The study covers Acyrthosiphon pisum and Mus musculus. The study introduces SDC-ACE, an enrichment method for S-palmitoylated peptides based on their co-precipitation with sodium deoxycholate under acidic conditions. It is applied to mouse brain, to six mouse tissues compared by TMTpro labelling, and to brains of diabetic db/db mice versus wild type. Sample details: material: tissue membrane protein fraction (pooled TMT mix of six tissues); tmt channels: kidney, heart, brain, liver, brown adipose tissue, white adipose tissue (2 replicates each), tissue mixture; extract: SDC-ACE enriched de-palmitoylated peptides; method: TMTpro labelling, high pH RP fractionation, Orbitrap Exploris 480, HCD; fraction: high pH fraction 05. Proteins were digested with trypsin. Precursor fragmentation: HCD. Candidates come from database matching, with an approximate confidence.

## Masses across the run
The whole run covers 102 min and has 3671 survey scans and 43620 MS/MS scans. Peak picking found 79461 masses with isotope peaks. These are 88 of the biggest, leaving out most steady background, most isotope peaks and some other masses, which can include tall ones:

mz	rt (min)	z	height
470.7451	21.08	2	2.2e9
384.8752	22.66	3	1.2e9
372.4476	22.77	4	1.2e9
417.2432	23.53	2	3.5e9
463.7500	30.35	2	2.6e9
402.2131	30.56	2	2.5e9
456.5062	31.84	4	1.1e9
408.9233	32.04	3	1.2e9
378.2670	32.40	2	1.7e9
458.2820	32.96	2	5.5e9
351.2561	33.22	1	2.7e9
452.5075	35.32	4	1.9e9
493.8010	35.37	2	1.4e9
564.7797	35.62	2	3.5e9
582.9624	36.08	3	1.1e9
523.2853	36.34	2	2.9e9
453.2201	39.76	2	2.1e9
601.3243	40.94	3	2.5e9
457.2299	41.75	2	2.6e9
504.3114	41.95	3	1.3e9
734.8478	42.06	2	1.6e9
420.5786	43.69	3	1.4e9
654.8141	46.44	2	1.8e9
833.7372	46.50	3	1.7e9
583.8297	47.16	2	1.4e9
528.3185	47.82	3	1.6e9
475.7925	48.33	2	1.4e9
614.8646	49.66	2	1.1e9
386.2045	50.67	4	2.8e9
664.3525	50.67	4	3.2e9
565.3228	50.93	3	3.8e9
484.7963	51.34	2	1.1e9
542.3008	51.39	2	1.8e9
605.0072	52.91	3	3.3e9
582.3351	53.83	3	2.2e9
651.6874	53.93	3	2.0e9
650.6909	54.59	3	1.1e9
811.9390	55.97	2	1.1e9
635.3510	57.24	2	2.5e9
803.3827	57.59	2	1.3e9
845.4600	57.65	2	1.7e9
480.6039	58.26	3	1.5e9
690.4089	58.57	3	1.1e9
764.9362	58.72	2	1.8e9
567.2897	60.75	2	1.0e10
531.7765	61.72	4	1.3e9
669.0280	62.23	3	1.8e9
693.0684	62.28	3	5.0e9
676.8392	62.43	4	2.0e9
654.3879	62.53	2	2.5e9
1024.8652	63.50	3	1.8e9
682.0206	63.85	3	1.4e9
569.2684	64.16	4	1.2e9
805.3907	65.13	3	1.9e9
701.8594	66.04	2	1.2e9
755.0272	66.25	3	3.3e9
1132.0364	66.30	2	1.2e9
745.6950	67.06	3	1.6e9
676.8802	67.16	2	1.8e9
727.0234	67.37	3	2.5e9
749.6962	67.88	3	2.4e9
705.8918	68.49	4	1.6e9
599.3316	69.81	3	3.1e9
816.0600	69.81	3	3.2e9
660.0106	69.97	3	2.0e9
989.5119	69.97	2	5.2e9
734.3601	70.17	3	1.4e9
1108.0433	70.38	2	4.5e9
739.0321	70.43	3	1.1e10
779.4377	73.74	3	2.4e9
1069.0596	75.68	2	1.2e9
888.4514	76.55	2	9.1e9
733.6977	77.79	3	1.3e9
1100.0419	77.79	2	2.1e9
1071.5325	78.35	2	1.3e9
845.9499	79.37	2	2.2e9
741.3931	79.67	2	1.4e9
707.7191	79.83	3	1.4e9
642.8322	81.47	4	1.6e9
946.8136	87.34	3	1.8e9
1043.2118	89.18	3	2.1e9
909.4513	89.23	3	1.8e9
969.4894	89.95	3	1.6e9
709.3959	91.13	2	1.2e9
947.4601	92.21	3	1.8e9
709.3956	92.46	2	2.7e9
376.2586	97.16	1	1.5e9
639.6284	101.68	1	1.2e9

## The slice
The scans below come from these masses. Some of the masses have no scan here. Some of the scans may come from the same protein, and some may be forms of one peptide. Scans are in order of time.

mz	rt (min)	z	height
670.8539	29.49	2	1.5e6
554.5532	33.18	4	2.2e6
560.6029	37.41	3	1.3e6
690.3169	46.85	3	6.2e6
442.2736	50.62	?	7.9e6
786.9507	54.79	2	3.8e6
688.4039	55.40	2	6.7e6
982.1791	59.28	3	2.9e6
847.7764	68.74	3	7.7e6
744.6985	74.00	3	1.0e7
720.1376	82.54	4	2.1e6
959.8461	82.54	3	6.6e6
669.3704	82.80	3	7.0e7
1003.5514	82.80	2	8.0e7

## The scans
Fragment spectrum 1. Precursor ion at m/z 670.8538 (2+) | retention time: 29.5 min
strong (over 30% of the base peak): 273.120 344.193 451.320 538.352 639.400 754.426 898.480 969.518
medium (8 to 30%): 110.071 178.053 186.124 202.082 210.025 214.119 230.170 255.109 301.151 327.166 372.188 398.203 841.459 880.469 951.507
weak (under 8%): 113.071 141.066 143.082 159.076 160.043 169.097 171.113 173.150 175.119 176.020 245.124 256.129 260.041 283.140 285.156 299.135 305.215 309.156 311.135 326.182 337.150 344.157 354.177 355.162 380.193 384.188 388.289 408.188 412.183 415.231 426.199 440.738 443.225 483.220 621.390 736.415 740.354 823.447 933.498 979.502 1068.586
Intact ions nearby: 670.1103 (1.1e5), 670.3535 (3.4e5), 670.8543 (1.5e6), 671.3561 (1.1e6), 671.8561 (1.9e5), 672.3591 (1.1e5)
Top candidate: ASNVAGSDTSK[+304.2071]
Posterior probability: 99%
Source protein: Titin (Ttn, A2ASS6)
Peaks accounted for:
m/z 141.07: b2-H2O
m/z 159.08: b2
m/z 171.11: int. VA
m/z 186.12: int. NV-CO
m/z 202.08: int. SN
m/z 214.12: int. NV
m/z 245.12: a3
m/z 255.11: b3-H2O
m/z 273.12: b3
m/z 283.14: int. SNV-H2O
m/z 285.16: int. NVA
m/z 301.15: int. SNV
m/z 305.22: intact tag
m/z 344.19: a4
m/z 354.18: b4-H2O
m/z 355.16: b4-NH3
m/z 372.19: b4
m/z 415.23: a5
m/z 426.20: b5-NH3
m/z 440.74: y6-H2O 2+
m/z 443.23: b5
m/z 451.32: y1
m/z 483.22: b6-NH3
m/z 538.35: y2
m/z 621.39: y3-H2O
m/z 639.40: y3
m/z 736.42: y4-H2O
m/z 754.43: y4
m/z 823.45: y5-H2O
m/z 841.46: y5
m/z 880.47: y6-H2O
m/z 898.48: y6
m/z 951.51: y7-H2O
m/z 969.52: y7
m/z 1068.59: y8

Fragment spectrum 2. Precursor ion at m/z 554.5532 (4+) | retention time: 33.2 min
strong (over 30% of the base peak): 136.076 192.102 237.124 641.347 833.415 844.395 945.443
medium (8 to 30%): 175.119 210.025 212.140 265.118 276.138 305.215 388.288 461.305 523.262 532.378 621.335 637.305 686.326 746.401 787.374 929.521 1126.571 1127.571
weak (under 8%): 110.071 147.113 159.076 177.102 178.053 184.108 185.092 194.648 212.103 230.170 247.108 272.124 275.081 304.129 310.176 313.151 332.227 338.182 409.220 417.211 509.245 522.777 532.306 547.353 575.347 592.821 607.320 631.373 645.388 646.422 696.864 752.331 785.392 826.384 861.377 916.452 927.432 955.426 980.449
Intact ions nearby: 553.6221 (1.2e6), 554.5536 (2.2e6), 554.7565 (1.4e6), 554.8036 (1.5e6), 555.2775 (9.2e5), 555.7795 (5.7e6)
Top candidate: VK[+304.2071]NC[+57.0215]QPK[+304.2071]DQGNYR
Posterior probability: 99%
Source protein: Titin (Ttn, A2ASS6)
Peaks accounted for:
m/z 136.08: immonium Y
m/z 175.12: y1
m/z 305.22: intact tag
m/z 338.18: y2
m/z 509.25: y4
m/z 532.38: b2
m/z 592.82: y7 2+
m/z 637.31: y5
m/z 641.35: y8 2+
m/z 645.39: int. PK[+304.2071]D
m/z 646.42: b3
m/z 696.86: y9-NH3 2+
m/z 752.33: y6
m/z 785.39: y10 2+
m/z 833.42: y11-H2O 2+

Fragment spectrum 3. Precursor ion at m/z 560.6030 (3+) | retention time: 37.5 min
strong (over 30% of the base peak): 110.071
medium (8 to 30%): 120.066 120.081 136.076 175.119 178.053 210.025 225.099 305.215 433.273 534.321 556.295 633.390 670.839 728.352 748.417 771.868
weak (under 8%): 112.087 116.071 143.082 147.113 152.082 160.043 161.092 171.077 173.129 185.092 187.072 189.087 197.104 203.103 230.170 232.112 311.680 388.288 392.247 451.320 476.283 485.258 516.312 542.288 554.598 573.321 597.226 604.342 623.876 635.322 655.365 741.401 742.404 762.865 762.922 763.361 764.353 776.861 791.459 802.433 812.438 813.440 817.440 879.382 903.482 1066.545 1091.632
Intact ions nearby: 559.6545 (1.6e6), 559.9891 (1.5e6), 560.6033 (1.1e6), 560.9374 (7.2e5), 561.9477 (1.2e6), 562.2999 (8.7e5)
Top candidate: HSDAGEYTFVAGRNR
Posterior probability: 99%
Source protein: Titin (Ttn, A2ASS6)
Peaks accounted for:
m/z 110.07: immonium H
m/z 112.09: immonium R-NH3
m/z 120.08: immonium F
m/z 136.08: immonium Y
m/z 175.12: y1
m/z 187.07: int. DA
m/z 197.10: a2
m/z 225.10: b2
m/z 485.26: y4-NH3
m/z 542.29: y9 2+
m/z 554.60: precursor-H2O 3+
m/z 556.30: y5-NH3
m/z 573.32: y5
m/z 597.23: b6
m/z 635.32: y11 2+
m/z 655.37: y6-NH3
m/z 670.84: y12 2+
m/z 728.35: y13 2+
m/z 762.87: y14-H2O 2+
m/z 763.36: y14-NH3 2+
m/z 771.87: y14 2+
m/z 802.43: y7-NH3
m/z 903.48: y8-NH3
m/z 1066.55: y9-NH3

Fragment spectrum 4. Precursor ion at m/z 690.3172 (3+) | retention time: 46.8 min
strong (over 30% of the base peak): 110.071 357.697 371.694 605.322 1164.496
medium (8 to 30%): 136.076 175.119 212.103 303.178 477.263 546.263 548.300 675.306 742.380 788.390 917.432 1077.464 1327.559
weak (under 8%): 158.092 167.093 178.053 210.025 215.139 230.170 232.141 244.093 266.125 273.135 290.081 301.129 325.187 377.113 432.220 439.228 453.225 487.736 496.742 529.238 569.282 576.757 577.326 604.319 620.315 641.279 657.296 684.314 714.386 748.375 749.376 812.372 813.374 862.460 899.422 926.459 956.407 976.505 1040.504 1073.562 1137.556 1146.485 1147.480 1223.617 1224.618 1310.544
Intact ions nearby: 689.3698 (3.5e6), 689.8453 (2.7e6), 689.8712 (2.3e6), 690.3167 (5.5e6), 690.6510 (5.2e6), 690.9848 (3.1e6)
Top candidate: [+304.2071]-GDAGHYSC[+57.0215]EIENEAGR
Posterior probability: 99%
Source protein: Titin (Ttn, A2ASS6)
Peaks accounted for:
m/z 110.07: immonium H
m/z 136.08: immonium Y
m/z 158.09: y1-NH3
m/z 175.12: y1
m/z 232.14: y2
m/z 244.09: int. EN
m/z 266.13: int. AGH
m/z 273.14: int. HY-CO
m/z 290.08: int. C[+57.0215]E
m/z 301.13: int. HY
m/z 303.18: y3
m/z 371.69: b5 2+
m/z 377.11: int. SC[+57.0215]E
m/z 432.22: y4
m/z 453.23: b6 2+
m/z 477.26: b2
m/z 487.74: b7-H2O 2+
m/z 496.74: b7 2+
m/z 529.24: y5-NH3
m/z 546.26: y5
m/z 548.30: b3
m/z 576.76: b8 2+
m/z 577.33: a4
m/z 605.32: b4
m/z 641.28: b9 2+
m/z 657.30: y6-H2O
m/z 675.31: y6
m/z 684.31: precursor-H2O 3+
m/z 714.39: a5
m/z 742.38: b5
m/z 788.39: y7
m/z 899.42: y8-H2O
m/z 917.43: y8
m/z 1077.46: y9
m/z 1146.49: y10-H2O
m/z 1147.48: y10-H2O isotope
m/z 1164.50: y10
m/z 1310.54: y11-NH3
m/z 1327.56: y11

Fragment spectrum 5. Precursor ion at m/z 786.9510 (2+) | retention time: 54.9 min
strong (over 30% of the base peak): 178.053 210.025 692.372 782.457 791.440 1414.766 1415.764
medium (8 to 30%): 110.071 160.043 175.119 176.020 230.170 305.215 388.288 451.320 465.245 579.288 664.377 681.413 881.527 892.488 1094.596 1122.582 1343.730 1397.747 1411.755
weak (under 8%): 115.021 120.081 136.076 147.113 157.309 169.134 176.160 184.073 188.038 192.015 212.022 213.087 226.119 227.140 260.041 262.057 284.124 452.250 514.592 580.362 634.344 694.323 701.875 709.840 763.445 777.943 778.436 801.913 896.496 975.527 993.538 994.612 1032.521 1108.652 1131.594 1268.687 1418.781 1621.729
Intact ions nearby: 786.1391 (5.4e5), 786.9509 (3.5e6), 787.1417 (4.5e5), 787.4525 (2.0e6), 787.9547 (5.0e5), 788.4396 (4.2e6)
Top candidate: [+304.2071]-C[+57.0215]NIVTTEK[+304.2071]
Posterior probability: 99%
Source protein: Titin (Ttn, A2ASS6)
Peaks accounted for:
m/z 305.22: intact tag
m/z 451.32: y1
m/z 465.25: b1
m/z 579.29: b2
m/z 580.36: y2
m/z 664.38: a3
m/z 681.41: y3
m/z 692.37: b3
m/z 763.45: a4
m/z 777.94: precursor-H2O 2+
m/z 778.44: precursor-NH3 2+
m/z 782.46: y4
m/z 791.44: b4
m/z 881.53: y5
m/z 892.49: b5
m/z 975.53: b6-H2O
m/z 993.54: b6
m/z 994.61: y6
m/z 1108.65: y7
m/z 1122.58: b7

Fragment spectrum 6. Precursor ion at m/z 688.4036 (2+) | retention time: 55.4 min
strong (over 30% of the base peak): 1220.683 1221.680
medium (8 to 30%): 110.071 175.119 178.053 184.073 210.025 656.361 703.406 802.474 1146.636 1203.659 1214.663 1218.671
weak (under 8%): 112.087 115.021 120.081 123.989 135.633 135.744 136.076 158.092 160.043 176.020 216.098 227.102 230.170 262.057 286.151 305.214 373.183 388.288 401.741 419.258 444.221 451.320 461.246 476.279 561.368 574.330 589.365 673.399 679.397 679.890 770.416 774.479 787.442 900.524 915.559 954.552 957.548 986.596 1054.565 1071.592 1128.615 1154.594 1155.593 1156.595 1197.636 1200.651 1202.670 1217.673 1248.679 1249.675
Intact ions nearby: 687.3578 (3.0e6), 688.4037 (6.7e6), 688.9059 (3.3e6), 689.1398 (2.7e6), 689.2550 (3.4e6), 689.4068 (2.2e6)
Top candidate: [+304.2071]-NGINVIASQR
Posterior probability: 99%
Source protein: Titin (Ttn, A2ASS6)
Peaks accounted for:
m/z 112.09: immonium R-NH3
m/z 158.09: y1-NH3
m/z 175.12: y1
m/z 286.15: y2-NH3
m/z 305.21: intact tag
m/z 373.18: y3-NH3
m/z 419.26: b1
m/z 444.22: y4-NH3
m/z 461.25: y4
m/z 476.28: b2
m/z 561.37: a3
m/z 574.33: y5
m/z 589.37: b3
m/z 673.40: y6
m/z 679.40: precursor-H2O 2+
m/z 679.89: precursor-NH3 2+
m/z 703.41: b4
m/z 770.42: y7-NH3
m/z 774.48: a5
m/z 787.44: y7
m/z 802.47: b5
m/z 900.52: y8
m/z 915.56: b6
m/z 957.55: y9
m/z 986.60: b7

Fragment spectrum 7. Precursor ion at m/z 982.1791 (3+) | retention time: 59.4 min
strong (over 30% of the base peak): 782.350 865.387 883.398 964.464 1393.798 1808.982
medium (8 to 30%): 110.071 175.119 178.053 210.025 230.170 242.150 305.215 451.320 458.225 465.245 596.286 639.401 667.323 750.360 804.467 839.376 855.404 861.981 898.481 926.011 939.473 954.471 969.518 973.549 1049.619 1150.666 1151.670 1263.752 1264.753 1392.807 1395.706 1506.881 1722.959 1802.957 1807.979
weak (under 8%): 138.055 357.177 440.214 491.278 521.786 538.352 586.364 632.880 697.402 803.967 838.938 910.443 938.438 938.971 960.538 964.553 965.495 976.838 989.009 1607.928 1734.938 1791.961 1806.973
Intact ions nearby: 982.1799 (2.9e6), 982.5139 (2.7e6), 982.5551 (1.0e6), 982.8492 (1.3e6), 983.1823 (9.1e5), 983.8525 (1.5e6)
Relative to scan 1, this peptide measures about 1603.82 Da heavier. Shared peaks include that scan's y1, y2, y3, y6 and y7.
Top candidate: [+304.2071]-ADSGDYVC[+57.0215]K[+304.2071]ASNVAGSDTSK[+304.2071]
Posterior probability: 90%
Source protein: Titin (Ttn, A2ASS6)
Peaks accounted for:
m/z 305.22: intact tag
m/z 451.32: y1
m/z 491.28: b2
m/z 538.35: y2
m/z 639.40: y3
m/z 750.36: b5
m/z 898.48: y6
m/z 938.97: b12 2+
m/z 939.47: b12 2+ isotope
m/z 969.52: y7

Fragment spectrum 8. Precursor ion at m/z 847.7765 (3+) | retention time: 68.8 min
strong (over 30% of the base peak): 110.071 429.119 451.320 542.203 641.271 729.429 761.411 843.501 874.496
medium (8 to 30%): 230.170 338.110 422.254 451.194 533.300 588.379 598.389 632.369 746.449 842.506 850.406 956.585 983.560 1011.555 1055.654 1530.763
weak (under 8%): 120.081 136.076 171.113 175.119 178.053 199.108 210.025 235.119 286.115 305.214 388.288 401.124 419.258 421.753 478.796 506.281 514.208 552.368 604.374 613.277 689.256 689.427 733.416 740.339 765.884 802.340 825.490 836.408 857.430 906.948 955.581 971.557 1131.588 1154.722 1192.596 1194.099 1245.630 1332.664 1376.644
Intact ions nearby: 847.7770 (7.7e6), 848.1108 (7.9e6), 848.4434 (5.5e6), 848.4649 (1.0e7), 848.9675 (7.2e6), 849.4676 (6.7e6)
Top candidate: [+304.2071]-NNVEIHPTSNC[+57.0215]EIMFK[+304.2071]
Posterior probability: 99%
Source protein: Titin (Ttn, A2ASS6)
Peaks accounted for:
m/z 110.07: immonium H
m/z 120.08: immonium F
m/z 171.11: int. PT-CO
m/z 199.11: int. PT
m/z 235.12: int. HP
m/z 305.21: intact tag
m/z 419.26: b1
m/z 451.32: y1
m/z 506.28: b6 2+
m/z 533.30: b2
m/z 598.39: y2
m/z 604.37: a3
m/z 632.37: b3
m/z 689.26: int. PTSNC[+57.0215]E
m/z 729.43: y3
m/z 733.42: a4
m/z 761.41: b4
m/z 765.88: y10 2+
m/z 825.49: y4-NH3
m/z 842.51: y4
m/z 850.41: b12 2+
m/z 874.50: b5
m/z 906.95: b13 2+
m/z 971.56: y5
m/z 983.56: a6
m/z 1011.56: b6
m/z 1131.59: y6
m/z 1245.63: y7
m/z 1332.66: y8
m/z 1530.76: y10

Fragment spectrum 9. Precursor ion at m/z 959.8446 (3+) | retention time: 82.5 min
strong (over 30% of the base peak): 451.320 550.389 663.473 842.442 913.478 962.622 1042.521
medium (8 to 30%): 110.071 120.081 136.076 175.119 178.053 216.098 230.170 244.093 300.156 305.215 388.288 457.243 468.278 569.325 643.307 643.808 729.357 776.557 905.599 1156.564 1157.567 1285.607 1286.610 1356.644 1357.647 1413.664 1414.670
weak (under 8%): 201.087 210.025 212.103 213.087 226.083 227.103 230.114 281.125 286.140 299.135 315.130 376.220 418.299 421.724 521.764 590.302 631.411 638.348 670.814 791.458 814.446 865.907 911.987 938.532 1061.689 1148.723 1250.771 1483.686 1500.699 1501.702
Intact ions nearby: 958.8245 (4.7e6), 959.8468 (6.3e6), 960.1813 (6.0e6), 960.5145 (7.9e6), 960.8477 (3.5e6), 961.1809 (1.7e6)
Top candidate: [+304.2071]-YTC[+57.0215]LAENEAGSQTSVGELIVK[+304.2071]
Posterior probability: 99%
Source protein: Titin (Ttn, A2ASS6)
Peaks accounted for:
m/z 136.08: immonium Y
m/z 201.09: int. AE
m/z 212.10: int. QT-H2O
m/z 216.10: int. SQ
m/z 226.08: int. EN-H2O
m/z 230.11: int. QT
m/z 244.09: int. EN
m/z 286.14: int. VGE
m/z 300.16: int. GEL
m/z 305.22: intact tag
m/z 315.13: int. AEN
m/z 451.32: y1
m/z 468.28: b1
m/z 550.39: y2
m/z 569.33: b2
m/z 663.47: y3
m/z 729.36: b3
m/z 776.56: y4
m/z 814.45: a4
m/z 842.44: b4
m/z 905.60: y5
m/z 913.48: b5
m/z 962.62: y6
m/z 1042.52: b6
m/z 1061.69: y7
m/z 1148.72: y8
m/z 1156.56: b7
m/z 1157.57: b7 isotope
m/z 1285.61: b8
m/z 1286.61: b8 isotope
m/z 1356.64: b9
m/z 1357.65: b9 isotope
m/z 1413.66: b10
m/z 1414.67: b10 isotope
m/z 1500.70: b11
m/z 1501.70: b11 isotope

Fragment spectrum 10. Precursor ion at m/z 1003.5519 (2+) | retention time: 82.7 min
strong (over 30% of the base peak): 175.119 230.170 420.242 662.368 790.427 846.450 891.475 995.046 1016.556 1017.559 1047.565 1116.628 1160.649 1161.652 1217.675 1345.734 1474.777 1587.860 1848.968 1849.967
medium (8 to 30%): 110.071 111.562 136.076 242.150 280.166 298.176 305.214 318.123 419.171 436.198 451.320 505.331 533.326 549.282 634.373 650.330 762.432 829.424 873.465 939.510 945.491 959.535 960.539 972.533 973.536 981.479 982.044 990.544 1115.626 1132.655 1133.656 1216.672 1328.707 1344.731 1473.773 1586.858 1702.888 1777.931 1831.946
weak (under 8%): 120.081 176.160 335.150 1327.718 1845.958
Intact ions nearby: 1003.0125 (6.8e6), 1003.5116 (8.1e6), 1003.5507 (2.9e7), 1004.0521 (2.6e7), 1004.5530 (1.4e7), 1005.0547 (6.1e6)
Top candidate: [+304.2071]-DIEQTVGLPVTLTC[+57.0215]R
Posterior probability: 99%
Source protein: Titin (Ttn, A2ASS6)
Peaks accounted for:
m/z 175.12: y1
m/z 280.17: int. PVT-H2O
m/z 298.18: int. PVT
m/z 305.21: intact tag
m/z 318.12: y2-NH3
m/z 335.15: y2
m/z 419.17: y3-NH3
m/z 420.24: b1
m/z 436.20: y3
m/z 505.33: a2
m/z 533.33: b2
m/z 549.28: y4
m/z 634.37: a3
m/z 650.33: y5
m/z 662.37: b3
m/z 762.43: a4
m/z 790.43: b4
m/z 829.42: y7-NH3
m/z 846.45: y7
m/z 873.47: b5-H2O
m/z 891.48: b5
m/z 959.54: y8
m/z 960.54: y8 isotope
m/z 972.53: b6-H2O
m/z 973.54: b6-H2O isotope
m/z 990.54: b6
m/z 1016.56: y9
m/z 1017.56: y9 isotope
m/z 1047.57: b7
m/z 1115.63: y10
m/z 1132.66: a8
m/z 1133.66: a8 isotope
m/z 1160.65: b8
m/z 1161.65: b8 isotope
m/z 1216.67: y11
m/z 1344.73: y12
m/z 1473.77: y13
m/z 1586.86: y14

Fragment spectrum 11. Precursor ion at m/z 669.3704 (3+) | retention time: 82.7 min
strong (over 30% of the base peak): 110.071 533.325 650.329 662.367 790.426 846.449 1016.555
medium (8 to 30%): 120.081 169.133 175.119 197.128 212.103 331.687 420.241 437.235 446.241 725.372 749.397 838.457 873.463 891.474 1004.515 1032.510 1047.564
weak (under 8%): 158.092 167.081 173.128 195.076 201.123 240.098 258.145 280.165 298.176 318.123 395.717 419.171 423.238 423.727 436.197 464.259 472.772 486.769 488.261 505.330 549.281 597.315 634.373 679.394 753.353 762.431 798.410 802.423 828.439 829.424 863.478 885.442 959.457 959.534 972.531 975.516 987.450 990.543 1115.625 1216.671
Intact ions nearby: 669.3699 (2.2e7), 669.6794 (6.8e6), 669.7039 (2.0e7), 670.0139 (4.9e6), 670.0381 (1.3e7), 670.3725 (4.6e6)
The same neutral mass as scan 10, in a different charge state and at about the same time. Shared peaks include that scan's y3, y4, y5, y7, y8, y9, y10 and y11.
Top candidate: [+304.2071]-DIEQTVGLPVTLTC[+57.0215]R
Posterior probability: 99%
Source protein: Titin (Ttn, A2ASS6)
Peaks accounted for:
m/z 158.09: y1-NH3
m/z 169.13: int. PV-CO
m/z 173.13: int. TV-CO
m/z 175.12: y1
m/z 197.13: int. PV
m/z 201.12: int. TV
m/z 258.15: int. TVG
m/z 280.17: int. PVT-H2O
m/z 298.18: int. PVT
m/z 318.12: y2-NH3
m/z 419.17: y3-NH3
m/z 420.24: b1
m/z 423.73: y7 2+
m/z 436.20: y3
m/z 505.33: a2
m/z 533.33: b2
m/z 549.28: y4
m/z 634.37: a3
m/z 650.33: y5
m/z 662.37: b3
m/z 749.40: y6
m/z 762.43: a4
m/z 790.43: b4
m/z 828.44: y7-H2O
m/z 829.42: y7-NH3
m/z 846.45: y7
m/z 863.48: a5
m/z 873.46: b5-H2O
m/z 891.47: b5
m/z 959.53: y8
m/z 972.53: b6-H2O
m/z 990.54: b6
m/z 1016.56: y9
m/z 1047.56: b7
m/z 1115.63: y10
m/z 1216.67: y11

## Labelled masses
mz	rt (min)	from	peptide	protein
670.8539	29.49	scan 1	ASNVAGSDTSK[+304.2071]	Ttn
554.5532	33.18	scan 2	VK[+304.2071]NC[+57.0215]QPK[+304.2071]DQGNYR	Ttn
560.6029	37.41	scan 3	HSDAGEYTFVAGRNR	Ttn
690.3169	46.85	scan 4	[+304.2071]-GDAGHYSC[+57.0215]EIENEAGR	Ttn
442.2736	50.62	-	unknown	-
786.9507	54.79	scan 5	[+304.2071]-C[+57.0215]NIVTTEK[+304.2071]	Ttn
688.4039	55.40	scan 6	[+304.2071]-NGINVIASQR	Ttn
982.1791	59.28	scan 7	[+304.2071]-ADSGDYVC[+57.0215]K[+304.2071]ASNVAGSDTSK[+304.2071]	Ttn
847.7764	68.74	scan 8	[+304.2071]-NNVEIHPTSNC[+57.0215]EIMFK[+304.2071]	Ttn
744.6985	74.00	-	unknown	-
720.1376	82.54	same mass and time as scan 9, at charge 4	[+304.2071]-YTC[+57.0215]LAENEAGSQTSVGELIVK[+304.2071]	Ttn
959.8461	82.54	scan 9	[+304.2071]-YTC[+57.0215]LAENEAGSQTSVGELIVK[+304.2071]	Ttn
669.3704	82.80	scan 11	[+304.2071]-DIEQTVGLPVTLTC[+57.0215]R	Ttn
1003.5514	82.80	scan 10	[+304.2071]-DIEQTVGLPVTLTC[+57.0215]R	Ttn

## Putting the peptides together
- Scans 1, 2, 3, 4, 5, 6, 7, 8, 9, 10 and 11: 10 peptides of Titin (Ttn, A2ASS6). These scans cover residues 3218-3232, 4882-4902, 6920-6927, 6939-6954, 7071-7085, 8792-8801, 9174-9189, 9299-9318 and 9604-9616 of its 35213 residues.